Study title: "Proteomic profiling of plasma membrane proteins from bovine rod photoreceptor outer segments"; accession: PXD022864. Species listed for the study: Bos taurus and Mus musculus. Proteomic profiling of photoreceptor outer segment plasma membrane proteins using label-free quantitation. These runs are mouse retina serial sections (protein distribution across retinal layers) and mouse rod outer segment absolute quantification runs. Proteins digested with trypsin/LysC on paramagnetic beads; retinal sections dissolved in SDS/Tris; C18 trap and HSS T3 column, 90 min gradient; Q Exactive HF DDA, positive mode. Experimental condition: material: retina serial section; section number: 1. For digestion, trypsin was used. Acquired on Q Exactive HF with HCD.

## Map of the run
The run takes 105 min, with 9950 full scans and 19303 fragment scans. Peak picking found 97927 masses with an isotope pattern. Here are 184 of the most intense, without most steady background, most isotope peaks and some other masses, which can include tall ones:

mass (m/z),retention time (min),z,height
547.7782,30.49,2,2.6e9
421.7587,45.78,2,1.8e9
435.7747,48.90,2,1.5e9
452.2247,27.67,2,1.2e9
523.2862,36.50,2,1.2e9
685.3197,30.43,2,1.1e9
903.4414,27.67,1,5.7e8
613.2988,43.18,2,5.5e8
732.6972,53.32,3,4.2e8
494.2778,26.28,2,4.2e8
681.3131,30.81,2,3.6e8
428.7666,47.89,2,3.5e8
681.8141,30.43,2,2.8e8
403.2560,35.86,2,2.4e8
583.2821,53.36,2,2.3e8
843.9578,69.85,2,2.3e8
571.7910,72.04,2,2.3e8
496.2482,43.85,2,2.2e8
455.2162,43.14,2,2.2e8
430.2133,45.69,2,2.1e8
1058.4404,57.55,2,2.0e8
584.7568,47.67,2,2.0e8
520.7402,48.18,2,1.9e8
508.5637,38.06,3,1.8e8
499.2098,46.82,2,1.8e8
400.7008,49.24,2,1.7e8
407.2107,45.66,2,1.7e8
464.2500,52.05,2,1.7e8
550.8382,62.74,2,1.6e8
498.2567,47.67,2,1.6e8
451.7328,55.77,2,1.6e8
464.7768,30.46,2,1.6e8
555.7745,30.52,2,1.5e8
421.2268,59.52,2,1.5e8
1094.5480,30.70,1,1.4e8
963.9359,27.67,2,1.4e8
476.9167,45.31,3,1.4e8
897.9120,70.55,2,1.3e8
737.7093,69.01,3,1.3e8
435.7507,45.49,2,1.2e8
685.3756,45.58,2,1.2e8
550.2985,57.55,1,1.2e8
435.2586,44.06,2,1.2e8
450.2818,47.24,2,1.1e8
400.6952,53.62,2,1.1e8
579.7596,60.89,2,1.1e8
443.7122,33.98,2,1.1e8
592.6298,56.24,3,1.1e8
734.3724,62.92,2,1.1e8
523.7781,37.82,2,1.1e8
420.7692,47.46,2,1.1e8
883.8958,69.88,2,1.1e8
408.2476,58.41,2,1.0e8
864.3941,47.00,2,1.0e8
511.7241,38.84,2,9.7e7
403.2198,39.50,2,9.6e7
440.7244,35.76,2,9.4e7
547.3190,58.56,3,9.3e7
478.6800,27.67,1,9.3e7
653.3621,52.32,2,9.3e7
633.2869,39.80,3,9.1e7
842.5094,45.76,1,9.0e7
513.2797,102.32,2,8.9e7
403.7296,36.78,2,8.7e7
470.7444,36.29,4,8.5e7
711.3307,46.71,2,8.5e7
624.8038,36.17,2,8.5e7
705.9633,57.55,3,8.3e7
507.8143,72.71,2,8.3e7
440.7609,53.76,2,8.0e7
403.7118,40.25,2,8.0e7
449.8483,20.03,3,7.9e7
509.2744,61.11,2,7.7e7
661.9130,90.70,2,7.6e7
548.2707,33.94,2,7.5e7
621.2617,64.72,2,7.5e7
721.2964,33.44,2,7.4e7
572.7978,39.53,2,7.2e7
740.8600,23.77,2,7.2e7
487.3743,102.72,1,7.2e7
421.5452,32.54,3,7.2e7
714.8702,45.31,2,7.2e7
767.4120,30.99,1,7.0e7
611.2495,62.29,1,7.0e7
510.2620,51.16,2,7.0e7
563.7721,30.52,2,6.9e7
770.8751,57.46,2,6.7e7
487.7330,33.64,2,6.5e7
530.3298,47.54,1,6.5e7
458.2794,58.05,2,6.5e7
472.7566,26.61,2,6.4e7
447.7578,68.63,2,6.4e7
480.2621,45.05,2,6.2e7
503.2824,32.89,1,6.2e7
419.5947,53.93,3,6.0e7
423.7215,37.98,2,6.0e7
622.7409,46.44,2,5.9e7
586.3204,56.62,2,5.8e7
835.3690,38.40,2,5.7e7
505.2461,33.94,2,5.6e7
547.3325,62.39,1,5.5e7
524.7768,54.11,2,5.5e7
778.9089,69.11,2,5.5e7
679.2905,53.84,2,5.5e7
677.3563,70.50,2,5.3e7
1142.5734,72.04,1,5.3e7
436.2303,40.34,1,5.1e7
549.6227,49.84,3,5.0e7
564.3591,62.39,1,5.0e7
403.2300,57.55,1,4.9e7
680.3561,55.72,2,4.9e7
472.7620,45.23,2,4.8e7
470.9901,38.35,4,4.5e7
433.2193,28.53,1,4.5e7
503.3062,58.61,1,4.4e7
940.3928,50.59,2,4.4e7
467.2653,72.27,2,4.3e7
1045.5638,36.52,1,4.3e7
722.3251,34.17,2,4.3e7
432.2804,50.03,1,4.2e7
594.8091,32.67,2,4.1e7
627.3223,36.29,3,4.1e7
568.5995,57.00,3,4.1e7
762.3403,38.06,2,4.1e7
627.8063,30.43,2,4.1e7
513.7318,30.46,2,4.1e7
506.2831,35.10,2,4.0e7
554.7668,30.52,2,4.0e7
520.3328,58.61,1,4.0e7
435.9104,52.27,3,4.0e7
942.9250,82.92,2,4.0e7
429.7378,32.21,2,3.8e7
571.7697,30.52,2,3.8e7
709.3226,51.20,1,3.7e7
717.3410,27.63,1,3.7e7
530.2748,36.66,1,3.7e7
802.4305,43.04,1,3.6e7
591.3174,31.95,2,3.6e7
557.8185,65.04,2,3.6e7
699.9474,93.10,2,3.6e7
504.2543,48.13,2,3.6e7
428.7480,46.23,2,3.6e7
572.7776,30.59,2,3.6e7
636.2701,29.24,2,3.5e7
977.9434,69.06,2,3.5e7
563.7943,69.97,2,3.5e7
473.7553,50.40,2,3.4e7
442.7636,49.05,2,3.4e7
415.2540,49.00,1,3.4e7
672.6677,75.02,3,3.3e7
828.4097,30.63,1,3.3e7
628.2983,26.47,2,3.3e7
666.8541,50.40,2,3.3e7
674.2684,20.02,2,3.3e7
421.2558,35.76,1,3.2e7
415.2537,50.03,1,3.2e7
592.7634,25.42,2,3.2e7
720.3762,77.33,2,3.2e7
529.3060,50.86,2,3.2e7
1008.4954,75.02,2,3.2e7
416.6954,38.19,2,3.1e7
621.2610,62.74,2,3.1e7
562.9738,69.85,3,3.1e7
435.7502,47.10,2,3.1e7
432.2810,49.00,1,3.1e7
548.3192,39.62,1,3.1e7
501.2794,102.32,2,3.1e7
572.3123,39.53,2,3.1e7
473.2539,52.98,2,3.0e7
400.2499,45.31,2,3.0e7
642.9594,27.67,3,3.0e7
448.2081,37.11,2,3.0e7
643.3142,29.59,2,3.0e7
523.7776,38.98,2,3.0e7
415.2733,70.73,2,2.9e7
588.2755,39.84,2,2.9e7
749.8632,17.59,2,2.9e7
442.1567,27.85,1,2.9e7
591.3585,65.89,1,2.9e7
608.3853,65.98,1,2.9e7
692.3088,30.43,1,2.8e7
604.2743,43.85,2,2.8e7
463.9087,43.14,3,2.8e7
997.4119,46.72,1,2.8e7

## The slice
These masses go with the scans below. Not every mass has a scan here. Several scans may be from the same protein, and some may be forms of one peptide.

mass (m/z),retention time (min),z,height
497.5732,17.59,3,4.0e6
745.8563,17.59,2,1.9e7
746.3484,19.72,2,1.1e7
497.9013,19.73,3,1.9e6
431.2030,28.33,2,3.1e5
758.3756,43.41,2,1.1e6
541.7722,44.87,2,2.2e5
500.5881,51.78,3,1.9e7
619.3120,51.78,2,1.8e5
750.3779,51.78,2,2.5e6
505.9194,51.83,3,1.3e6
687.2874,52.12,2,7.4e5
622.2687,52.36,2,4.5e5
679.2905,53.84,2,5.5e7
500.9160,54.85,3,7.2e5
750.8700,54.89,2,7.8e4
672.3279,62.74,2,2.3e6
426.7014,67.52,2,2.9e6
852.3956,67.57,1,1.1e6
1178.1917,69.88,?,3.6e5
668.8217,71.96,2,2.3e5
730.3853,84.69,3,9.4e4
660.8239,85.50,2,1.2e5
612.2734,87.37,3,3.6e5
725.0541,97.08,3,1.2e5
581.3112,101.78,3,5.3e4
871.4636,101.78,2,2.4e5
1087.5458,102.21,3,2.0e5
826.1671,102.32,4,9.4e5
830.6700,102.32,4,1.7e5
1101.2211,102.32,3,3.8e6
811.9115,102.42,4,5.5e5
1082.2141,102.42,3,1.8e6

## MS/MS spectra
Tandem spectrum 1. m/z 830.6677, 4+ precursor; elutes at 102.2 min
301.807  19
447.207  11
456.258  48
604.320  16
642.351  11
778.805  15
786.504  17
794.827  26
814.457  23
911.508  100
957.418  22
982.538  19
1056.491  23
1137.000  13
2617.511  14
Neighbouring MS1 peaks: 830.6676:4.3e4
Identified fragments: 447.207 int WIM[+15.9949], 456.258 y8²⁺, 604.320 y5, 814.457 y7, 911.508 y8, 957.418 b9, 982.538 y9, 1056.491 b10
Suggested sequence: FGENHAIMGVVFTWIM[+15.9949]ALAC[+57.0215]AAPPLVGWSR via the M+2 peak
Est. probability: 50%
Alternatives: FGENHAIMGVVFTW[+15.9949]IMALAC[+57.0215]AAPPLVGWSR via the M+2 peak, 10%
The fragments leave the site open.
Protein: Rhodopsin (Rho, P15409), if the peptide is right

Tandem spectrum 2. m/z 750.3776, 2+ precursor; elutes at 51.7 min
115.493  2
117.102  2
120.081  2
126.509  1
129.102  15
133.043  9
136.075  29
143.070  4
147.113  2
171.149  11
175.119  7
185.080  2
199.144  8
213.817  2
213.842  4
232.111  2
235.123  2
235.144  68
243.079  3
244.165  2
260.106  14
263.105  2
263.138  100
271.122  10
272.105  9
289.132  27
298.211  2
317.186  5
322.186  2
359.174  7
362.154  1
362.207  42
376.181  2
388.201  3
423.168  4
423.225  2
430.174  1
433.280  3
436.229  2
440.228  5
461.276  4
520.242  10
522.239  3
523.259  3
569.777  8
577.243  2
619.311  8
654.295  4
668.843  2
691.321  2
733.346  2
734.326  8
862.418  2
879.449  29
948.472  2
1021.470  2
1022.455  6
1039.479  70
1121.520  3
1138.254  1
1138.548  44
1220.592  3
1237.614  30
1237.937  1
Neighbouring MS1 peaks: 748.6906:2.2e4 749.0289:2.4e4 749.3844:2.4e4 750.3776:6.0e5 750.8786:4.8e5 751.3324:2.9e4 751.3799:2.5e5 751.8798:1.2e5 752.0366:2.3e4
Identified fragments: 120.081 immonium F, 133.043 immonium C(cam), 136.075 immonium Y, 171.149 int VV-CO, 175.119 y1, 199.144 int VV, 232.111 int VC[+57.0215]-CO, 235.144 a2, 260.106 int VC[+57.0215], 263.138 b2, 289.132 int C[+57.0215]K, 298.211 int VVV, 322.186 y2, 359.174 int VVC[+57.0215], 362.207 b3, 376.181 y6²⁺, 388.201 int VC[+57.0215]K, 430.174 int PMSN, 433.280 a4, 436.229 y3, 440.228 y7²⁺, 461.276 b4, 520.242 y8²⁺, 523.259 y4, 569.777 y9²⁺, 577.243 int PMSNF, 619.311 y10²⁺, 654.295 y5, 668.843 y11²⁺, 733.346 y6-H2O, 734.326 y6-NH3, 862.418 y7-NH3, 879.449 y7, 1021.470 y8-H2O, 1022.455 y8-NH3, 1039.479 y8, 1121.520 y9-NH3, 1138.548 y9, 1220.592 y10-NH3, 1237.614 y10
Suggested sequence: YVVVC[+57.0215]KPMSNFR
Est. probability: 99%
Protein: Rhodopsin (Rho, P15409)

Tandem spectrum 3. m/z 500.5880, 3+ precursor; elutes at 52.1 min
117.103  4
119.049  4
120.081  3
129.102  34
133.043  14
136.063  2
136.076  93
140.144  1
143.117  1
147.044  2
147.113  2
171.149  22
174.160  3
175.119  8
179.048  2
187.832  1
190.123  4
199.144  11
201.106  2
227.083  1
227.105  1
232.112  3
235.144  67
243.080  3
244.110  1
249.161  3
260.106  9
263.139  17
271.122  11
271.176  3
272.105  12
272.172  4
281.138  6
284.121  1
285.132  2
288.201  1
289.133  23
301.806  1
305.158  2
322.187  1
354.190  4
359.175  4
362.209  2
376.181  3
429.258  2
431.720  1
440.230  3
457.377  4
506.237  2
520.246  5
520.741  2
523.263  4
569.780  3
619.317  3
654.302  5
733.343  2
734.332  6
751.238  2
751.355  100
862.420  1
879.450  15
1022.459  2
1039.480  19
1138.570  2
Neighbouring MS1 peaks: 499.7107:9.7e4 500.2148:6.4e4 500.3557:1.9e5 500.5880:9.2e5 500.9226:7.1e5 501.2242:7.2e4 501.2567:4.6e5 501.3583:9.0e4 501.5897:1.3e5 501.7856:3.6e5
Same neutral mass as scan 2, at another charge and at about the same time. The peaks in common include scan 2's y5, y6²⁺, y7, y7²⁺, y8, y8²⁺, y9²⁺ and y10²⁺.
Identified fragments: 120.081 immonium F, 133.043 immonium C(cam), 136.076 immonium Y, 171.149 int VV-CO, 175.119 y1, 199.144 int VV, 232.112 int VC[+57.0215]-CO, 235.144 a2, 260.106 int VC[+57.0215], 263.139 b2, 289.133 int C[+57.0215]K, 305.158 y2-NH3, 322.187 y2, 359.175 int VVC[+57.0215], 362.209 b3, 376.181 y6²⁺, 431.720 y7-NH3²⁺, 440.230 y7²⁺, 506.237 y4-NH3, 520.246 y8²⁺, 523.263 y4, 569.780 y9²⁺, 619.317 y10²⁺, 654.302 y5, 733.343 y6-H2O, 734.332 y6-NH3, 751.355 y6, 862.420 y7-NH3, 879.450 y7, 1022.459 y8-NH3, 1039.480 y8
Suggested sequence: YVVVC[+57.0215]KPMSNFR
Est. probability: 99%
Protein: Rhodopsin (Rho, P15409)

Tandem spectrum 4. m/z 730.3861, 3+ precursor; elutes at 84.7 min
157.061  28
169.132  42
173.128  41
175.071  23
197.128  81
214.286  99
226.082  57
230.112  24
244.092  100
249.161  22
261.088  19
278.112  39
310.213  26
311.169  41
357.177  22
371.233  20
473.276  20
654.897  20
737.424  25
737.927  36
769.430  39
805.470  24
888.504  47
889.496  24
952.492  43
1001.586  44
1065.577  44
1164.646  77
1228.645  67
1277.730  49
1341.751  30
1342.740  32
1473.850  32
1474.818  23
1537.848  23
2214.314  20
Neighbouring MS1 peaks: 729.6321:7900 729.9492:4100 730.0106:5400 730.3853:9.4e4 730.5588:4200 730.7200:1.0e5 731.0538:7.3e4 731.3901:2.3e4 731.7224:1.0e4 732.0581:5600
Identified fragments: 157.061 b2-H2O, 175.071 b2, 244.092 b3-H2O, 310.213 int PVI, 311.169 int NPV, 357.177 b4-H2O, 473.276 int PVIY, 737.424 y12-CH4SO²⁺, 737.927 y12-CH4SO²⁺ isotope, 769.430 y12²⁺, 805.470 y6, 888.504 y7-CH4SO, 952.492 y7, 1001.586 y8-CH4SO, 1065.577 y8, 1164.646 y9-CH4SO, 1228.645 y9, 1277.730 y10-CH4SO, 1341.751 y10, 1473.850 y12-CH4SO, 1537.848 y12
Suggested sequence: SSSIYNPVIYIM[+15.9949]LNKQFR
Est. probability: 90%
Protein: Rhodopsin (Rho, P15409)

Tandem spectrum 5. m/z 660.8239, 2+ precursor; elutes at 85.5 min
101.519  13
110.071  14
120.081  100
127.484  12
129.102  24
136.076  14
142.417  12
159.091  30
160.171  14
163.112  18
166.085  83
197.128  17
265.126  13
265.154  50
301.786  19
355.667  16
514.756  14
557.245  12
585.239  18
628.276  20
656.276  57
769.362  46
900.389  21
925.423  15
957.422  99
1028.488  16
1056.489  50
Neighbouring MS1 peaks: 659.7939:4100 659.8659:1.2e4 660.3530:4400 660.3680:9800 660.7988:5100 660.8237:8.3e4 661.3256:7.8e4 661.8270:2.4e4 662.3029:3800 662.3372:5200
Identified fragments: 110.071 immonium H, 120.081 immonium F, 166.085 y1, 265.154 y2, 557.245 a5, 585.239 b5, 628.276 a6, 656.276 b6, 769.362 b7, 957.422 b9, 1028.488 a10, 1056.489 b10
Suggested sequence: FGENHAIMGVVF
Est. probability: 99%
Protein: Rhodopsin (Rho, P15409)

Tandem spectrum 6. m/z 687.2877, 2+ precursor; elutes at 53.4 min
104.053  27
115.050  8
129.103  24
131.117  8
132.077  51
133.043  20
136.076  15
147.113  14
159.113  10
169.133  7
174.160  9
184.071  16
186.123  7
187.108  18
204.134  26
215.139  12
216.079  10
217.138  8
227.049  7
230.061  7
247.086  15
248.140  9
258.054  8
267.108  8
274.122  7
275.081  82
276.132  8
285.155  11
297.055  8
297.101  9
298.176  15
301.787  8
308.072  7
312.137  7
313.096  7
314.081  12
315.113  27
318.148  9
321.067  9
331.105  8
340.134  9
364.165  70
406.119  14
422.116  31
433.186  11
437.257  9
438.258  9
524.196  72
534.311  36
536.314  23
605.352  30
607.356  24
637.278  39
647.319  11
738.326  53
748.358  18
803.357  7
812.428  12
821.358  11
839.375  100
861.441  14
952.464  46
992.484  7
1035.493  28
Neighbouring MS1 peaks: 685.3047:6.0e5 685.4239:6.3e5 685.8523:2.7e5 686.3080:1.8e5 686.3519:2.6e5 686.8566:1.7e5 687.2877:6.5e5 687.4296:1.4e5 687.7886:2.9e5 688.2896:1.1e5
Identified fragments: 104.053 immonium M, 129.103 y1-H2O, 133.043 immonium C(cam), 147.113 y1, 186.123 y2-H2O, 187.108 y2-NH3, 204.134 y2, 215.139 int LT, 247.086 a2, 258.054 b2-NH3, 274.122 int LC[+57.0215], 275.081 b2, 308.072 int C[+57.0215]M[+15.9949], 321.067 int C[+57.0215]C[+57.0215], 364.165 y3, 422.116 b3, 524.196 y4, 637.278 y5, 738.326 y6, 821.358 y7-H2O, 839.375 y7, 952.464 y8, 1035.493 y9-CH4SO
Suggested sequence: NC[+57.0215]M[+15.9949]LTTLC[+57.0215]C[+57.0215]GK
Est. probability: 99%
Protein: Rhodopsin (Rho, P15409)

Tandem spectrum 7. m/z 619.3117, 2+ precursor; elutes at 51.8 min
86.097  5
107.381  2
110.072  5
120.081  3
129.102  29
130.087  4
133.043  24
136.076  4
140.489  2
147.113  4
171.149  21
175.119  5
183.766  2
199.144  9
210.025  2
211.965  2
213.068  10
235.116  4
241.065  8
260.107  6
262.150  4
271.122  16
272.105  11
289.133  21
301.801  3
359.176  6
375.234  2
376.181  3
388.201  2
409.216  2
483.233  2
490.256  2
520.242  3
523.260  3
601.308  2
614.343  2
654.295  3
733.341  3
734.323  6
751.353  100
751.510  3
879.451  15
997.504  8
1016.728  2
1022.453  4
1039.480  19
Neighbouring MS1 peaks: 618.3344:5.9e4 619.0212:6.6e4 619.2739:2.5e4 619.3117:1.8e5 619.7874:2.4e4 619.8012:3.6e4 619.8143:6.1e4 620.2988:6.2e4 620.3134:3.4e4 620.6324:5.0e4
Against scan 2, the neutral mass is about 262.13 Da lighter. The two peak together, so the shorter may have broken off the longer in the ion source. Shared peaks include that scan's y1, y4, y5, y6²⁺, y7, y8 and y8²⁺. Moved by the same mass: scan 2's b4 to 199.144 (b2 here).
Identified fragments: 120.081 immonium F, 133.043 immonium C(cam), 171.149 a2, 175.119 y1, 199.144 b2, 260.107 int VC[+57.0215], 289.133 int C[+57.0215]K, 359.176 b3, 376.181 y6²⁺, 388.201 int VC[+57.0215]K, 520.242 y8²⁺, 523.260 y4, 654.295 y5, 733.341 y6-H2O, 734.323 y6-NH3, 751.353 y6, 879.451 y7, 1022.453 y8-NH3, 1039.480 y8
Suggested sequence: VVC[+57.0215]KPMSNFR
Est. probability: 99%
Protein: Rhodopsin (Rho, P15409)

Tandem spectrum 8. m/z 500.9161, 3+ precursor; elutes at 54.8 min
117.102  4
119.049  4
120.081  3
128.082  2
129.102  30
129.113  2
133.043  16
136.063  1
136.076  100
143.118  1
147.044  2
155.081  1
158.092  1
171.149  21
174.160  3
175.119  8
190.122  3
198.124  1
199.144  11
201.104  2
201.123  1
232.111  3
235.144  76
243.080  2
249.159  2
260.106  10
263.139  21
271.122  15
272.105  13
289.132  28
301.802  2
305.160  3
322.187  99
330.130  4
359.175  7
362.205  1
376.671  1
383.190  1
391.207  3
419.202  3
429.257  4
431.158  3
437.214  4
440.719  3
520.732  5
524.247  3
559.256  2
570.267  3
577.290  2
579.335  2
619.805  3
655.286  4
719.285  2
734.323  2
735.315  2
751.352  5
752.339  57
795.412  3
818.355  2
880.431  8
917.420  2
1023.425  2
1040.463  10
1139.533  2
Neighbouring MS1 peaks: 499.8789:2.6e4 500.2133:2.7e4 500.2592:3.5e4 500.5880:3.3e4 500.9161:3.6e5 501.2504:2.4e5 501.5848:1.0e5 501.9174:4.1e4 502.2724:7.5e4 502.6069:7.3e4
Relative to scan 3, the neutral mass is about 0.98 Da heavier. Recurring here: scan 3's b2, b3, y1 and y2. Shifted by that mass, divided by the ion's charge: scan 3's y4 to 524.247, y5 to 655.286, y6 to 752.339, y6²⁺ to 376.671, y7 to 880.431.
Identified fragments: 120.081 immonium F, 129.113 immonium R, 133.043 immonium C(cam), 136.076 immonium Y, 158.092 y1-NH3, 171.149 int VV-CO, 175.119 y1, 199.144 int VV, 232.111 int VC[+57.0215]-CO, 235.144 a2, 260.106 int VC[+57.0215], 263.139 b2, 289.132 int C[+57.0215]K, 305.160 y2-NH3, 322.187 y2, 359.175 int VVC[+57.0215], 362.205 b3, 376.671 y6²⁺, 419.202 y3-H2O, 431.158 int PMSN[+0.9840], 437.214 y3, 440.719 y7²⁺, 520.732 y8²⁺, 524.247 y4, 570.267 y9²⁺, 619.805 y10²⁺, 655.286 y5, 734.323 y6-H2O, 735.315 y6-NH3, 752.339 y6, 880.431 y7, 1023.425 y8-NH3, 1040.463 y8, 1139.533 y9
Suggested sequence: YVVVC[+57.0215]KPMSN[+0.9840]FR
Est. probability: 99%
Protein: Rhodopsin (Rho, P15409)

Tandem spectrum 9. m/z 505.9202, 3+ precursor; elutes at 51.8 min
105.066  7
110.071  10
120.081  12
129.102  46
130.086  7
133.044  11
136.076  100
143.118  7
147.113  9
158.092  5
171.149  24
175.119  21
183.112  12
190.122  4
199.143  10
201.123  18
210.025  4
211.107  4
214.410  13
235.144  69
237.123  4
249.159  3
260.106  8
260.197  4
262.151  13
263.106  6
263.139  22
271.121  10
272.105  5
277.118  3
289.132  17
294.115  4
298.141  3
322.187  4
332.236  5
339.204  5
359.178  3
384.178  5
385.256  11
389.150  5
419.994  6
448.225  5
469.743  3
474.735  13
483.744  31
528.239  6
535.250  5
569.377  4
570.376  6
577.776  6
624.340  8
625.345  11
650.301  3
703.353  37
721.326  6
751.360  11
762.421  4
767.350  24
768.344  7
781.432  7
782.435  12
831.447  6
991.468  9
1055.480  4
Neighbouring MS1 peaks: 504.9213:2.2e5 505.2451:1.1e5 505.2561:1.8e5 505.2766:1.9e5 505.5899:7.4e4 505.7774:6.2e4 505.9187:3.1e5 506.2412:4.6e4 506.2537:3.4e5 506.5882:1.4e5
Relative to scan 3, this peptide measures about 16.00 Da heavier. The peaks in common include scan 3's b2, y1 and y2. Moved by the same mass, divided by the ion's charge: scan 3's y6 to 767.350, y6²⁺ to 384.178, y7²⁺ to 448.225, y8 to 1055.480, y8²⁺ to 528.239.
Identified fragments: 120.081 immonium F, 133.044 immonium C(cam), 136.076 immonium Y, 158.092 y1-NH3, 175.119 y1, 235.144 a2, 263.139 b2, 322.187 y2, 359.178 int VVC[+57.0215], 384.178 y6²⁺, 448.225 y7²⁺, 528.239 y8²⁺, 577.776 y9²⁺, 703.353 y6-CH4SO, 767.350 y6, 831.447 y7-CH4SO, 1055.480 y8
Suggested sequence: YVVVC[+57.0215]KPM[+15.9949]SNFR
Est. probability: 99%
Protein: Rhodopsin (Rho, P15409)

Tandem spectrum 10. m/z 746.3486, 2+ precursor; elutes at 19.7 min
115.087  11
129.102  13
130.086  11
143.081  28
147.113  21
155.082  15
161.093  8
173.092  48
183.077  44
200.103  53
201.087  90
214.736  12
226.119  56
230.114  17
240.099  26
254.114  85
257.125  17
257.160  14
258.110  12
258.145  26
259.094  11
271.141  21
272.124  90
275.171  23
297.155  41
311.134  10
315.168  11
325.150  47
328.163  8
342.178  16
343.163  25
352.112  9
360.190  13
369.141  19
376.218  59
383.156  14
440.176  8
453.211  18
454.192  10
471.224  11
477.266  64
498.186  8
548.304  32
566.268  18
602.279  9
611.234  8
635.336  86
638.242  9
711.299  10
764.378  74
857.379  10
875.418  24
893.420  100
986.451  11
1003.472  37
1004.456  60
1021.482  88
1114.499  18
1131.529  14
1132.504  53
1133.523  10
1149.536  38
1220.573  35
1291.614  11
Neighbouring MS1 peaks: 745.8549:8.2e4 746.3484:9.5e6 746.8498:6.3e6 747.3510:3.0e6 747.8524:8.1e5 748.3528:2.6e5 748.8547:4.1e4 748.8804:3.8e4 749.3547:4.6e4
Identified fragments: 115.087 int AA-CO, 129.102 y1-H2O, 130.086 y1-NH3, 143.081 int AA, 147.113 y1, 173.092 a2, 183.077 b2-H2O, 200.103 int AQ, 201.087 b2, 230.114 int TQ, 254.114 b3-H2O, 257.125 int QQ, 257.160 y2-H2O, 258.110 int QQ[+0.9840], 258.145 y2-NH3, 259.094 int Q[+0.9840]E, 271.141 int AAQ, 272.124 b3, 275.171 y2, 315.168 a4, 325.150 b4-H2O, 328.163 int AQQ, 342.178 int AAAQ, 343.163 b4, 376.218 y3, 453.211 b5-H2O, 454.192 b5-NH3, 471.224 b5, 477.266 y4, 548.304 y5, 566.268 y10-H2O²⁺, 602.279 y11-NH3²⁺, 635.336 y6, 711.299 b7-NH3, 764.378 y7, 875.418 y8-H2O, 893.420 y8, 1003.472 y9-H2O, 1004.456 y9-NH3, 1021.482 y9, 1131.529 y10-H2O, 1132.504 y10-NH3, 1149.536 y10, 1220.573 y11, 1291.614 y12
Suggested sequence: EAAAQQQ[+0.9840]ESATTQK
Est. probability: 98%
Protein: Rhodopsin (Rho, P15409)

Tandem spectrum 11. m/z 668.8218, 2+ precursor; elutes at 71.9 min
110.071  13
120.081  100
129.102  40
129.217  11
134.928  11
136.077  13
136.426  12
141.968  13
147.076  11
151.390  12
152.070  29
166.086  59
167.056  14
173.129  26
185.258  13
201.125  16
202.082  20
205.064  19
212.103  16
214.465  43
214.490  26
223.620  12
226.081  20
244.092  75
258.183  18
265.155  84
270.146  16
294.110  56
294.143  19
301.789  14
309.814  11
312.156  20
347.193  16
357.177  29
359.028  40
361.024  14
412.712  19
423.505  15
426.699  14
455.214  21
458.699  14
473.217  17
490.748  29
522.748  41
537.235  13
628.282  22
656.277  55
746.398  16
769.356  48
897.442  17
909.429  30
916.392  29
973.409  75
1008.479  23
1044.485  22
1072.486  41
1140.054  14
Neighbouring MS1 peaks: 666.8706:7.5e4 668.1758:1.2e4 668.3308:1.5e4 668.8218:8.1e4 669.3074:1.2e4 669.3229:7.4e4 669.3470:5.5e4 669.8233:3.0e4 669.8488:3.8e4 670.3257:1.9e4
Against scan 5, the neutral mass is about 16.00 Da heavier. The peaks in common include that scan's b6, b7, y1 and y2. Moved by the same mass: that scan's b9 to 973.409, b10 to 1072.486.
Identified fragments: 110.071 immonium H, 120.081 immonium F, 166.086 y1, 265.155 y2, 458.699 b8²⁺, 628.282 a6, 656.277 b6, 769.356 b7, 916.392 b8, 973.409 b9, 1008.479 b10-CH4SO, 1044.485 a10, 1072.486 b10
Suggested sequence: FGENHAIM[+15.9949]GVVF
Est. probability: 99%
Protein: Rhodopsin (Rho, P15409)

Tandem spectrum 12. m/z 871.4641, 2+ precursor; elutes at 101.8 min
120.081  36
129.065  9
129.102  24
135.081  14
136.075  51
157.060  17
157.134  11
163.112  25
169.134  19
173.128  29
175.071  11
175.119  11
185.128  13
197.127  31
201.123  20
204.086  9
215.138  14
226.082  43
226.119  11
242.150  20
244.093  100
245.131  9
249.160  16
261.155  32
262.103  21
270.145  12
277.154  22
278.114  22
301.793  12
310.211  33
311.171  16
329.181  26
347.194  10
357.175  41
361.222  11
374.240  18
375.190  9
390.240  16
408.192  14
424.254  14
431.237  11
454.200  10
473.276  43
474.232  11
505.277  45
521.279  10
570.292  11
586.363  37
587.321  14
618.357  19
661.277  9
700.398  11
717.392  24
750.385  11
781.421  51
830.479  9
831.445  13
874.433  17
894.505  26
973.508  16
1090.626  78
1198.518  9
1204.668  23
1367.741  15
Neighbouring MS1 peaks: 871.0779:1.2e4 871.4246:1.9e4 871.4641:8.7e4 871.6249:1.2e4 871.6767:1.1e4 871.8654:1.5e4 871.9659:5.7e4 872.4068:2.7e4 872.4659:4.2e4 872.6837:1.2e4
Relative to scan 4, the neutral mass is about 447.22 Da lighter. Shared peaks include scan 4's b2. Shifted by that mass: that scan's y7 to 505.277 (y4 here), y8 to 618.357 (y5 here), y9 to 781.421 (y6 here), y12 to 1090.626 (y9 here).
Identified fragments: 129.102 y1-H2O, 136.075 immonium Y, 157.060 b2-H2O, 175.071 b2, 244.093 b3-H2O, 261.155 y2, 262.103 b3, 310.211 int PVI, 311.171 int NPV, 357.175 b4-H2O, 374.240 y3, 375.190 b4, 390.240 int IYI, 408.192 int YIM, 424.254 int NPVI, 473.276 int PVIY, 474.232 int YNPV, 505.277 y4, 521.279 int IYIM, 618.357 y5, 717.392 int PVIYIM, 781.421 y6, 894.505 y7, 1090.626 y9, 1204.668 y10, 1367.741 y11
Suggested sequence: SSSIYNPVIYIMLNK
Est. probability: 99%
Protein: Rhodopsin (Rho, P15409)

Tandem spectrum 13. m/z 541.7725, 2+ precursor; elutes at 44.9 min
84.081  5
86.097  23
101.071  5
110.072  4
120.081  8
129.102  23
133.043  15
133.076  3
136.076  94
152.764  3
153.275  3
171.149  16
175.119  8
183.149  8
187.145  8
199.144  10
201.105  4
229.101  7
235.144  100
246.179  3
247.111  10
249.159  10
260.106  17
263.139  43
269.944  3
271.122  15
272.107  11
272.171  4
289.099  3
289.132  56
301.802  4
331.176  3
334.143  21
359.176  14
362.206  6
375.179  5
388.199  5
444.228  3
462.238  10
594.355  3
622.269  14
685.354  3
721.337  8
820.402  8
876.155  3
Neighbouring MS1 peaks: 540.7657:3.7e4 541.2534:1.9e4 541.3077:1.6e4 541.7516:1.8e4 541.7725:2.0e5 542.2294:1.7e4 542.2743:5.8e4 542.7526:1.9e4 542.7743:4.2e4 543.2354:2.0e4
Relative to scan 2, this peptide measures about 417.21 Da lighter. The peaks in common include scan 2's b2 and b3. Moved by the same mass: that scan's y7 to 462.238 (y4 here), y8 to 622.269 (y5 here), y9 to 721.337 (y6 here), y10 to 820.402 (y7 here).
Identified fragments: 84.081 immonium K-NH3, 133.043 immonium C(cam), 136.076 immonium Y, 171.149 int VV-CO, 199.144 int VV, 201.105 int PM-CO, 229.101 int PM, 235.144 a2, 260.106 int VC[+57.0215], 263.139 b2, 289.132 int C[+57.0215]K, 334.143 y3, 359.176 int VVC[+57.0215], 362.206 b3, 388.199 int VC[+57.0215]K, 444.228 y4-H2O, 462.238 y4, 622.269 y5, 721.337 y6, 820.402 y7
Suggested sequence: YVVVC[+57.0215]KPMS
Est. probability: 99%
Protein: Rhodopsin (Rho, P15409)

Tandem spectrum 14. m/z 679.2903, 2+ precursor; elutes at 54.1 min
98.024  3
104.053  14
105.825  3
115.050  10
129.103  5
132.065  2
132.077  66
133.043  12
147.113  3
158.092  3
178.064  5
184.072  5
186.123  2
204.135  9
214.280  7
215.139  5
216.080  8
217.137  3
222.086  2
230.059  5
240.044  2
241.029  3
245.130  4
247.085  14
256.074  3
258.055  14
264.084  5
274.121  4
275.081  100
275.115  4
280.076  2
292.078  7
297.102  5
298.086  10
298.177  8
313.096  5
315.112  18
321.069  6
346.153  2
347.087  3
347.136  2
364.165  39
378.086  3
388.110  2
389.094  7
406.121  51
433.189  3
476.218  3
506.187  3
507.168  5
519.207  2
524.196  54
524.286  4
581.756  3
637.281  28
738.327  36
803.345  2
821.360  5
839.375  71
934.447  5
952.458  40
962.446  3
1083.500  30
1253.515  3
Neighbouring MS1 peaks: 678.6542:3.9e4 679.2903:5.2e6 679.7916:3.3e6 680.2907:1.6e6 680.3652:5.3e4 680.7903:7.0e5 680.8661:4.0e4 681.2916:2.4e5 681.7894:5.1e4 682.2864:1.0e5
Against scan 6, this peptide measures about 15.99 Da lighter. Shared peaks include that scan's y1, y2, y3, y4, y5, y6, y7 and y8. Moved by the same mass: scan 6's b3 to 406.121.
Identified fragments: 104.053 immonium M, 129.103 y1-H2O, 133.043 immonium C(cam), 147.113 y1, 186.123 y2-H2O, 204.135 y2, 215.139 int LT, 217.137 int ML-CO, 245.130 int ML, 247.085 a2, 258.055 b2-NH3, 264.084 int C[+57.0215]M-CO, 274.121 int LC[+57.0215], 275.081 b2, 292.078 int C[+57.0215]M, 321.069 int C[+57.0215]C[+57.0215], 346.153 y3-H2O, 347.136 y3-NH3, 364.165 y3, 388.110 b3-H2O, 389.094 b3-NH3, 406.121 b3, 476.218 int TTLC[+57.0215], 506.187 y4-H2O, 507.168 y4-NH3, 519.207 b4, 524.196 y4, 637.281 y5, 738.327 y6, 821.360 y7-H2O, 839.375 y7, 934.447 y8-H2O, 952.458 y8, 1083.500 y9
Suggested sequence: NC[+57.0215]MLTTLC[+57.0215]C[+57.0215]GK
Est. probability: 99%
Protein: Rhodopsin (Rho, P15409)

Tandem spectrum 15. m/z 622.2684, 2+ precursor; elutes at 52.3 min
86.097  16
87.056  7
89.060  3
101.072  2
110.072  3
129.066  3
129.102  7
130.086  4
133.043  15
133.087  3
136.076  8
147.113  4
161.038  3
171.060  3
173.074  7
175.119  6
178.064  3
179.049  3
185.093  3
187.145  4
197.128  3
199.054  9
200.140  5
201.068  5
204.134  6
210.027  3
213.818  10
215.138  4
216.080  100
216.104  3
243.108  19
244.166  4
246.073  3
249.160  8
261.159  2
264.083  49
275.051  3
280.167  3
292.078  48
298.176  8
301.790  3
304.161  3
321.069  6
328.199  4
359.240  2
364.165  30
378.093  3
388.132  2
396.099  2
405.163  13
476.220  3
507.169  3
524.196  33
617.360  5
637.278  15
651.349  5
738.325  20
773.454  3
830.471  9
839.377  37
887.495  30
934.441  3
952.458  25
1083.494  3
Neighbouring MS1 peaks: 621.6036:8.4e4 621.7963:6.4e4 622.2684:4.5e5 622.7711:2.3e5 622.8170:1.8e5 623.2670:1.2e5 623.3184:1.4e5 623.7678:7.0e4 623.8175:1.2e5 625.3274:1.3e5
Relative to scan 14, the neutral mass is about 114.04 Da lighter. Shared peaks include that scan's y2, y3, y4, y5, y6, y7, y8 and y9. Moved by the same mass: that scan's b3 to 292.078 (b2 here), b4 to 405.163 (b3 here).
Identified fragments: 86.097 immonium L/I, 129.102 y1-H2O, 130.086 y1-NH3, 133.043 a1, 147.113 y1, 187.145 int LT-CO, 197.128 int LT-H2O, 204.134 y2, 215.138 int LT, 264.083 a2, 292.078 b2, 321.069 int C[+57.0215]C[+57.0215], 364.165 y3, 378.093 int C[+57.0215]C[+57.0215]G, 405.163 b3, 476.220 int TTLC[+57.0215], 507.169 y4-NH3, 524.196 y4, 637.278 y5, 738.325 y6, 839.377 y7, 934.441 y8-H2O, 952.458 y8, 1083.494 y9
Suggested sequence: C[+57.0215]MLTTLC[+57.0215]C[+57.0215]GK
Est. probability: 99%
Protein: Rhodopsin (Rho, P15409)

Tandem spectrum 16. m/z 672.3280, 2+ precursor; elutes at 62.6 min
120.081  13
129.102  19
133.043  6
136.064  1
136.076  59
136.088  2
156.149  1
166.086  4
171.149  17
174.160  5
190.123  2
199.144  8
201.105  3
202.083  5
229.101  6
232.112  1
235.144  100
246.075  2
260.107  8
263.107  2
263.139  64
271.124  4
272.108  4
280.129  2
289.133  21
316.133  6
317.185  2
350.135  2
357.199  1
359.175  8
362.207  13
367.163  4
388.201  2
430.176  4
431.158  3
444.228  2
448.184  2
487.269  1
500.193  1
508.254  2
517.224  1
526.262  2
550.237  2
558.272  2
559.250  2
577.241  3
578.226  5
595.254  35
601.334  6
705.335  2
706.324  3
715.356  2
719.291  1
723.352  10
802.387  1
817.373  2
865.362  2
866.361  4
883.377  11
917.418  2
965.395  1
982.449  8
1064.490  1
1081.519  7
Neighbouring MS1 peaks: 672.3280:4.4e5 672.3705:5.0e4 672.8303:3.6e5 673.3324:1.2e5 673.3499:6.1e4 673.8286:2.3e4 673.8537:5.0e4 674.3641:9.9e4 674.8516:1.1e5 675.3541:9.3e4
Relative to scan 2, this peptide measures about 156.10 Da lighter. Recurring here: scan 2's b2 and b3. Shifted by that mass: scan 2's y2 to 166.086 (y1 here), y3 to 280.129 (y2 here), y4 to 367.163 (y3 here), y7 to 723.352 (y6 here), y8 to 883.377 (y7 here).
Identified fragments: 120.081 immonium F, 133.043 immonium C(cam), 136.076 immonium Y, 166.086 y1, 171.149 int VV-CO, 199.144 int VV, 201.105 int PM-CO, 202.083 int SN, 229.101 int PM, 232.112 int VC[+57.0215]-CO, 235.144 a2, 260.107 int VC[+57.0215], 263.139 b2, 280.129 y2, 289.133 int C[+57.0215]K, 316.133 int PMS, 350.135 y3-NH3, 359.175 int VVC[+57.0215], 362.207 b3, 367.163 y3, 388.201 int VC[+57.0215]K, 430.176 int PMSN, 444.228 int KPMS, 487.269 int VVC[+57.0215]K, 517.224 int C[+57.0215]KPM, 577.241 y5-H2O, 578.226 y5-NH3, 595.254 y5, 705.335 y6-H2O, 706.324 y6-NH3, 723.352 y6, 865.362 y7-H2O, 866.361 y7-NH3, 883.377 y7, 982.449 y8, 1064.490 y9-NH3, 1081.519 y9
Suggested sequence: YVVVC[+57.0215]KPMSNF
Est. probability: 99%
Protein: Rhodopsin (Rho, P15409)

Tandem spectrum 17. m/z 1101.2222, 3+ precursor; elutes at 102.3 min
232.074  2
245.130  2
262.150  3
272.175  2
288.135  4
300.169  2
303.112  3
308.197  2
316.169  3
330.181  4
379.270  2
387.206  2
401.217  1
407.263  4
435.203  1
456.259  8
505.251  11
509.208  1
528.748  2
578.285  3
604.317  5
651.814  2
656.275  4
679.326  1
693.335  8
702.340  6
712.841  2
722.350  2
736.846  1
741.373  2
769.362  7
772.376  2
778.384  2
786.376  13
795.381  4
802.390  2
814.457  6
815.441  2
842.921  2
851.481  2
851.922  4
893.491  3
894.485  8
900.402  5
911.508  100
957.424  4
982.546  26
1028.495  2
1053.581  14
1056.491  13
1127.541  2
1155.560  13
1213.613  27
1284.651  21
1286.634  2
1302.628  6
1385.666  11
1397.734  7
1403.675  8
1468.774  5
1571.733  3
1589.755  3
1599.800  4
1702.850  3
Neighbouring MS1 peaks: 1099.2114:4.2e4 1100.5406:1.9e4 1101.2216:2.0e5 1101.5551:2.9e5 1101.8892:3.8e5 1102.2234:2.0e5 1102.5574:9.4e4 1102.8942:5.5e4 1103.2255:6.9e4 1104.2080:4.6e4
Against scan 5, this peptide measures about 1981.01 Da heavier. Recurring here: that scan's b6, b7, b9 and b10.
Identified fragments: 232.074 int AC[+57.0215], 245.130 int IM, 262.150 y2, 272.175 int WI-CO, 288.135 int TW, 300.169 int WI, 303.112 int AC[+57.0215]A, 308.197 int PPL, 316.169 int AIM, 387.206 int MGVV, 401.217 int TWI, 407.263 int PPLV, 435.203 int FTW, 456.259 y8²⁺, 505.251 y4, 528.748 b10²⁺, 578.285 b11²⁺, 604.317 y5, 651.814 b12²⁺, 656.275 b6, 693.335 b13-H2O²⁺, 702.340 b13²⁺, 769.362 b7, 786.376 b14-H2O²⁺, 795.381 b14²⁺, 814.457 y7, 842.921 b15-H2O²⁺, 851.922 b15²⁺, 893.491 y8-H2O, 894.485 y8-NH3, 900.402 b8, 911.508 y8, 957.424 b9, 982.546 y9, 1028.495 a10, 1053.581 y10, 1056.491 b10, 1155.560 b11, 1213.613 y11, 1284.651 y12, 1302.628 b12, 1385.666 b13-H2O, 1397.734 y13, 1403.675 b13, 1468.774 y14, 1571.733 b14-H2O, 1589.755 b14, 1599.800 y15, 1702.850 b15
Suggested sequence: FGENHAIMGVVFTWIMALAC[+57.0215]AAPPLVGWSR
Est. probability: 99%
Protein: Rhodopsin (Rho, P15409)

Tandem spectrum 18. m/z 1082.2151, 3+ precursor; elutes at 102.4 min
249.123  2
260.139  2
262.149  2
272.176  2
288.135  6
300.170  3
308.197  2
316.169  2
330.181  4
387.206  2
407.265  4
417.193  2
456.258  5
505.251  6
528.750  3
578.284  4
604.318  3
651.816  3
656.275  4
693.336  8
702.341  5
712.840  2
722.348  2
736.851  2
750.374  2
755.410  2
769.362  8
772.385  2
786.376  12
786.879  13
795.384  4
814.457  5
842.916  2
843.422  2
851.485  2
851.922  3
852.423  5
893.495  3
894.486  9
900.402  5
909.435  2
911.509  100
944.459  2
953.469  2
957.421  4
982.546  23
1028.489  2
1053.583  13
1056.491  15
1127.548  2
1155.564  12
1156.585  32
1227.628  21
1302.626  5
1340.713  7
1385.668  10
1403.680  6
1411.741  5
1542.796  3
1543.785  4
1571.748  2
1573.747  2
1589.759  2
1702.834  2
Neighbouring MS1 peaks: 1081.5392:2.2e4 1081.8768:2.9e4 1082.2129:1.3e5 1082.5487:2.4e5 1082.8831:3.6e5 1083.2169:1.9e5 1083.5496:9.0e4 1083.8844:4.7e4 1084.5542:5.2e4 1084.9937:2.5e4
Relative to scan 17, this peptide measures about 57.02 Da lighter. Recurring here: scan 17's y2, y4, y5, y7, y8, y8²⁺, y9 and y10. Moved by the same mass: that scan's y11 to 1156.585, y12 to 1227.628, y13 to 1340.713, y14 to 1411.741, y15 to 1542.796.
Identified fragments: 249.123 int FT, 260.139 int TW-CO, 262.149 y2, 272.176 int WI-CO, 288.135 int TW, 300.170 int WI, 308.197 int PPL, 316.169 int AIM, 387.206 int MGVV, 407.265 int PPLV, 456.258 y8²⁺, 505.251 y4, 528.750 b10²⁺, 578.284 b11²⁺, 604.318 y5, 651.816 b12²⁺, 656.275 b6, 693.336 b13-H2O²⁺, 702.341 b13²⁺, 769.362 b7, 786.376 b14-H2O²⁺, 786.879 b14-H2O²⁺ isotope, 795.384 b14²⁺, 814.457 y7, 842.916 b15-H2O²⁺, 843.422 b15-H2O²⁺ isotope, 851.922 b15²⁺, 852.423 b15²⁺ isotope, 893.495 y8-H2O, 894.486 y8-NH3, 900.402 b8, 911.509 y8, 957.421 b9, 982.546 y9, 1053.583 y10, 1056.491 b10, 1155.564 b11, 1156.585 y11, 1227.628 y12, 1302.626 b12, 1340.713 y13, 1385.668 b13-H2O, 1403.680 b13, 1411.741 y14, 1542.796 y15, 1571.748 b14-H2O, 1589.759 b14, 1702.834 b15
Suggested sequence: FGENHAIMGVVFTWIMALACAAPPLVGWSR
Est. probability: 99%
Protein: Rhodopsin (Rho, P15409)

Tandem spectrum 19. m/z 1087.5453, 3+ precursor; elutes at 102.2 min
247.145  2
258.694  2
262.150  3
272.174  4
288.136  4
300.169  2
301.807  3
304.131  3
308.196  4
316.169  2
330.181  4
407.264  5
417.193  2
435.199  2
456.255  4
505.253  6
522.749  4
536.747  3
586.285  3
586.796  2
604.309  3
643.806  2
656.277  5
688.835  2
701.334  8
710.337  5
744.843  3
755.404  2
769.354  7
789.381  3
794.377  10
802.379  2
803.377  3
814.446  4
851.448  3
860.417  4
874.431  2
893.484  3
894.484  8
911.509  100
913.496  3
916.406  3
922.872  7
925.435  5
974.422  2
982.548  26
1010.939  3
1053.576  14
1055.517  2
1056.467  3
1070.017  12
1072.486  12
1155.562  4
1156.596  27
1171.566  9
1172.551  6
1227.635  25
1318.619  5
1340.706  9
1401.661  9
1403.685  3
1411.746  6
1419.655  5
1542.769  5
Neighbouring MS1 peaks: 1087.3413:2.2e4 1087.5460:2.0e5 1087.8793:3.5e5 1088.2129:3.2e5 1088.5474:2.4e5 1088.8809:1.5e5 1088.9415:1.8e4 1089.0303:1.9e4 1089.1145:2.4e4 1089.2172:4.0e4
Relative to scan 18, the neutral mass is about 15.99 Da heavier. Recurring here: that scan's y8²⁺, y9, y10, y11, y12, y13, y14 and y15. Moved by the same mass, divided by the ion's charge: scan 18's b8 to 916.406, b10 to 1072.486, b10²⁺ to 536.747, b11 to 1171.566, b11²⁺ to 586.285.
Identified fragments: 247.145 int VF, 262.150 y2, 272.174 int WI-CO, 288.136 int LAC, 300.169 int WI, 304.131 int M[+15.9949]GV, 308.196 int PPL, 316.169 int IMA, 407.264 int PPLV, 417.193 int FTW-H2O, 435.199 int FTW, 456.255 y8²⁺, 505.253 y4, 536.747 b10²⁺, 586.285 b11²⁺, 604.309 y5, 656.277 b6, 701.334 b13-H2O²⁺, 710.337 b13²⁺, 769.354 b7, 794.377 b14-H2O²⁺, 803.377 b14²⁺, 814.446 y7, 893.484 y8-H2O, 894.484 y8-NH3, 911.509 y8, 916.406 b8, 925.435 b16²⁺, 982.548 y9, 1053.576 y10, 1072.486 b10, 1156.596 y11, 1171.566 b11, 1227.635 y12, 1318.619 b12, 1340.706 y13, 1401.661 b13-H2O, 1411.746 y14, 1419.655 b13, 1542.769 y15
Suggested sequence: FGENHAIM[+15.9949]GVVFTWIMALACAAPPLVGWSR
Est. probability: 99%
Protein: Rhodopsin (Rho, P15409)

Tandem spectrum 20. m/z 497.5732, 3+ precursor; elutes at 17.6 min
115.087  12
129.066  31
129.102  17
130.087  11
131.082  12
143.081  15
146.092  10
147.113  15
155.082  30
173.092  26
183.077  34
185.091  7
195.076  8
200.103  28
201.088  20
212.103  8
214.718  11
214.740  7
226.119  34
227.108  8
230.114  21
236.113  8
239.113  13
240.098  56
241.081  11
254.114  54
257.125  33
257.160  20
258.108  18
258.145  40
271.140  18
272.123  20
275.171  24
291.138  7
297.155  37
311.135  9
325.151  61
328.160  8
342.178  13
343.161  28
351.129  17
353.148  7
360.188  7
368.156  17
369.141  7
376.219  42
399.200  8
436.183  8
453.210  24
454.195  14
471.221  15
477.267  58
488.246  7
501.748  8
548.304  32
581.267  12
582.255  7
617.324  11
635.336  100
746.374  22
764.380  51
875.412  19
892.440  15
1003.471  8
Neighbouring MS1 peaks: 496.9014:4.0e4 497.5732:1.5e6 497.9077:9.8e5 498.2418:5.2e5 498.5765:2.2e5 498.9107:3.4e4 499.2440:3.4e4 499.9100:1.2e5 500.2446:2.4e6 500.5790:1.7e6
Relative to scan 10, the neutral mass is about 0.98 Da lighter. Recurring here: scan 10's b5, y1, y2, y3, y4, y5, y6 and y7. Shifted by that mass: that scan's y8 to 892.440.
Identified fragments: 115.087 int AA-CO, 129.102 y1-H2O, 130.087 y1-NH3, 143.081 int AA, 147.113 y1, 173.092 a2, 183.077 b2-H2O, 200.103 int AQ, 201.088 b2, 212.103 int TQ-H2O, 230.114 int TQ, 240.098 int QE-H2O, 254.114 b3-H2O, 257.125 int QQ, 257.160 y2-H2O, 258.108 int QE, 258.145 y2-NH3, 271.140 int AAQ, 272.123 b3, 275.171 y2, 325.151 b4-H2O, 328.160 int AQQ, 342.178 int AAAQ, 343.161 b4, 376.219 y3, 399.200 int AAQQ, 453.210 b5-H2O, 454.195 b5-NH3, 471.221 b5, 477.267 y4, 501.748 y9-H2O²⁺, 548.304 y5, 581.267 b6-H2O, 582.255 b6-NH3, 617.324 y6-H2O, 635.336 y6, 746.374 y7-H2O, 764.380 y7, 875.412 y8-NH3, 892.440 y8, 1003.471 y9-NH3
Suggested sequence: EAAAQQQESATTQK
Est. probability: 99%
Protein: Rhodopsin (Rho, P15409)

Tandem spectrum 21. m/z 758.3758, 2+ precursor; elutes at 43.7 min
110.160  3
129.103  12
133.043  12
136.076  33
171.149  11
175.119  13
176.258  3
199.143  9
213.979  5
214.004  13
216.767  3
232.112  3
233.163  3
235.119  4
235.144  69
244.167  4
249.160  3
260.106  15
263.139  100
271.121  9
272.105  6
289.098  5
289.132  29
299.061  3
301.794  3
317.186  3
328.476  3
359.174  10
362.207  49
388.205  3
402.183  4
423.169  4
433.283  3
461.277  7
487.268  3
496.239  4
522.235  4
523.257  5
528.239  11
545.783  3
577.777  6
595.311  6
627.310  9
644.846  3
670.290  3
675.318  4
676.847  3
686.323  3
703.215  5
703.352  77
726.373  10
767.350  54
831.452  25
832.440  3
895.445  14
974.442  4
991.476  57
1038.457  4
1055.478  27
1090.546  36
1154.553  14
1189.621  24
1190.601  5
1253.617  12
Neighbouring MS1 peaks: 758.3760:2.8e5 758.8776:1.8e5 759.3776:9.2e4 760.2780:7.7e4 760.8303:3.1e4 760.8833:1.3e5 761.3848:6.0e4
Same neutral mass as scan 9, at another charge, but 8 min earlier. Recurring here: scan 9's b2, y1, y6, y8, y8²⁺ and y9²⁺.
Identified fragments: 133.043 immonium C(cam), 136.076 immonium Y, 171.149 int VV-CO, 175.119 y1, 199.143 int VV, 232.112 int VC[+57.0215]-CO, 235.144 a2, 260.106 int VC[+57.0215], 263.139 b2, 289.132 int C[+57.0215]K, 359.174 int VVC[+57.0215], 362.207 b3, 433.283 a4, 461.277 b4, 487.268 int VVC[+57.0215]K, 496.239 y8-CH4SO²⁺, 523.257 y4, 528.239 y8²⁺, 577.777 y9²⁺, 595.311 y10-CH4SO²⁺, 627.310 y10²⁺, 644.846 y11-CH4SO²⁺, 670.290 y5, 676.847 y11²⁺, 703.352 y6-CH4SO, 726.373 precursor-CH4SO²⁺, 767.350 y6, 831.452 y7-CH4SO, 895.445 y7, 991.476 y8-CH4SO, 1038.457 y8-NH3, 1055.478 y8, 1090.546 y9-CH4SO, 1154.553 y9, 1189.621 y10-CH4SO, 1253.617 y10
Suggested sequence: YVVVC[+57.0215]KPM[+15.9949]SNFR
Est. probability: 99%
Protein: Rhodopsin (Rho, P15409)

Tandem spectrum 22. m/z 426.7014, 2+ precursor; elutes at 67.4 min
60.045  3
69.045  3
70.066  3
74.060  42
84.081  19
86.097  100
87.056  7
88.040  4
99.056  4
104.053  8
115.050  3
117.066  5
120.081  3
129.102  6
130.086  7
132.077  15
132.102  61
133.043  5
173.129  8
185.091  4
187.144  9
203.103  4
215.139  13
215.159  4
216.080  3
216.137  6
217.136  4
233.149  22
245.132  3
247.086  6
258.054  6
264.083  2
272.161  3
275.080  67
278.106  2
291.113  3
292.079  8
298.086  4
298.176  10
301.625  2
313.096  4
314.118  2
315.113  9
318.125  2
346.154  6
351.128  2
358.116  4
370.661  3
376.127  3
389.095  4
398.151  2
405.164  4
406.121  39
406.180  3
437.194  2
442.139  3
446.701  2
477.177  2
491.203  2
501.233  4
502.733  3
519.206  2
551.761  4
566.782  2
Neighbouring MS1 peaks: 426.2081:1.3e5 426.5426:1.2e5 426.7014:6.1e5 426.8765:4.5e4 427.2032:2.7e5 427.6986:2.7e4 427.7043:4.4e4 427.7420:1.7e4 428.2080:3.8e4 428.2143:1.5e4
Relative to scan 14, the neutral mass is about 505.18 Da lighter. Shared peaks include scan 14's b2, b3 and b4. Moved by the same mass: scan 14's y5 to 132.102 (y1 here), y6 to 233.149 (y2 here).
Identified fragments: 74.060 immonium T, 86.097 immonium L/I, 87.056 a1, 104.053 immonium M, 132.102 y1, 133.043 immonium C(cam), 185.091 int TT-H2O, 203.103 int TT, 215.139 y2-H2O, 217.136 int ML-CO, 233.149 y2, 245.132 int ML, 247.086 a2, 258.054 b2-NH3, 264.083 int C[+57.0215]M-CO, 275.080 b2, 292.079 int C[+57.0215]M, 389.095 b3-NH3, 405.164 int C[+57.0215]ML, 406.121 b3, 519.206 b4
Suggested sequence: NC[+57.0215]MLTTL
Est. probability: 95%
Protein: Rhodopsin (Rho, P15409)

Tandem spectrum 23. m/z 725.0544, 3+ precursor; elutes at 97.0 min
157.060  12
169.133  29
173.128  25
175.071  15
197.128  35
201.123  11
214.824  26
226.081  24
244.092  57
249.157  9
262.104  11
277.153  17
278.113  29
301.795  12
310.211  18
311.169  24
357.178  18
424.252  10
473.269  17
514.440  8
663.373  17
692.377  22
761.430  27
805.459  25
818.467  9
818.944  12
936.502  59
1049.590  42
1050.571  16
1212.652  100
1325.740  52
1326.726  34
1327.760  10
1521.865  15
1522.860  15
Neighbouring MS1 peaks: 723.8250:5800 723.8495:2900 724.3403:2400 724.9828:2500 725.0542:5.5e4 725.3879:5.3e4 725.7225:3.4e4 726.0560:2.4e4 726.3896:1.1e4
Against scan 4, the neutral mass is about 16.00 Da lighter. The peaks in common include scan 4's b2 and y6. Moved by the same mass: that scan's y7 to 936.502, y8 to 1049.590, y9 to 1212.652, y10 to 1325.740, y12 to 1521.865.
Identified fragments: 157.060 b2-H2O, 169.133 int PV-CO, 173.128 int SI-CO, 175.071 b2, 197.128 int PV, 201.123 int SI, 244.092 b3-H2O, 249.157 int IY-CO, 262.104 b3, 277.153 int IY, 278.113 int YN, 310.211 int PVI, 311.169 int NPV, 357.178 b4-H2O, 424.252 int NPVI, 663.373 y10²⁺, 692.377 y5, 761.430 y12²⁺, 805.459 y6, 818.467 y13²⁺, 936.502 y7, 1049.590 y8, 1212.652 y9, 1325.740 y10, 1521.865 y12, 1522.860 y12 isotope
Suggested sequence: SSSIYNPVIYIMLNKQFR
Est. probability: 99%
Protein: Rhodopsin (Rho, P15409)

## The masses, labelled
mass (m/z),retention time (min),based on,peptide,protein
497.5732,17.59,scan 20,EAAAQQQESATTQK,Rho
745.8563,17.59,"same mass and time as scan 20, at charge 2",EAAAQQQESATTQK,Rho
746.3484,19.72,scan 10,EAAAQQQ[+0.9840]ESATTQK,Rho
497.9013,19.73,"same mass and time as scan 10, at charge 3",EAAAQQQ[+0.9840]ESATTQK,Rho
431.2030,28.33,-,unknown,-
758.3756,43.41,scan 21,YVVVC[+57.0215]KPM[+15.9949]SNFR,Rho
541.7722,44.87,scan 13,YVVVC[+57.0215]KPMS,Rho
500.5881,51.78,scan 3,YVVVC[+57.0215]KPMSNFR,Rho
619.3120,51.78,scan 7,VVC[+57.0215]KPMSNFR,Rho
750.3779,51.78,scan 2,YVVVC[+57.0215]KPMSNFR,Rho
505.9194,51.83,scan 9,YVVVC[+57.0215]KPM[+15.9949]SNFR,Rho
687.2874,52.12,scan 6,NC[+57.0215]M[+15.9949]LTTLC[+57.0215]C[+57.0215]GK,Rho
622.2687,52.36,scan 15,C[+57.0215]MLTTLC[+57.0215]C[+57.0215]GK,Rho
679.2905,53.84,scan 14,NC[+57.0215]MLTTLC[+57.0215]C[+57.0215]GK,Rho
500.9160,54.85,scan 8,YVVVC[+57.0215]KPMSN[+0.9840]FR,Rho
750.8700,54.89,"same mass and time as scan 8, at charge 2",YVVVC[+57.0215]KPMSN[+0.9840]FR,Rho
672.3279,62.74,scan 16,YVVVC[+57.0215]KPMSNF,Rho
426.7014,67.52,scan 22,NC[+57.0215]MLTTL,Rho
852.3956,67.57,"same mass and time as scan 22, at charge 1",NC[+57.0215]MLTTL,Rho
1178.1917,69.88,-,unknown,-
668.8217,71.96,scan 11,FGENHAIM[+15.9949]GVVF,Rho
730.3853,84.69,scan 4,SSSIYNPVIYIM[+15.9949]LNKQFR,Rho
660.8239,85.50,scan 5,FGENHAIMGVVF,Rho
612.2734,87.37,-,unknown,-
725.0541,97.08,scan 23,SSSIYNPVIYIMLNKQFR,Rho
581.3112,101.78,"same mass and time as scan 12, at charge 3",SSSIYNPVIYIMLNK,Rho
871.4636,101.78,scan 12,SSSIYNPVIYIMLNK,Rho
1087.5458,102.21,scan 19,FGENHAIM[+15.9949]GVVFTWIMALACAAPPLVGWSR,Rho
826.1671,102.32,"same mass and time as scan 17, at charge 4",FGENHAIMGVVFTWIMALAC[+57.0215]AAPPLVGWSR,Rho
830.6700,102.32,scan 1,FGENHAIMGVVFTWIM[+15.9949]ALAC[+57.0215]AAPPLVGWSR via the M+2 peak (only a guess),"Rho, if the peptide is right"
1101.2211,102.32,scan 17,FGENHAIMGVVFTWIMALAC[+57.0215]AAPPLVGWSR,Rho
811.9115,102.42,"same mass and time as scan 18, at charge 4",FGENHAIMGVVFTWIMALACAAPPLVGWSR,Rho
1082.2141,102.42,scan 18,FGENHAIMGVVFTWIMALACAAPPLVGWSR,Rho

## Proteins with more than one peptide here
- Scans 2, 3, 4, 5, 6, 7, 8, 9, 10, 11, 12, 13, 14, 15, 16, 17, 18, 19, 20, 21, 22 and 23: 12 peptides of Rhodopsin (Rho, P15409). These scans cover residues 136-177, 232-245 and 297-325 of its 348 residues. Scan 1 may belong here too.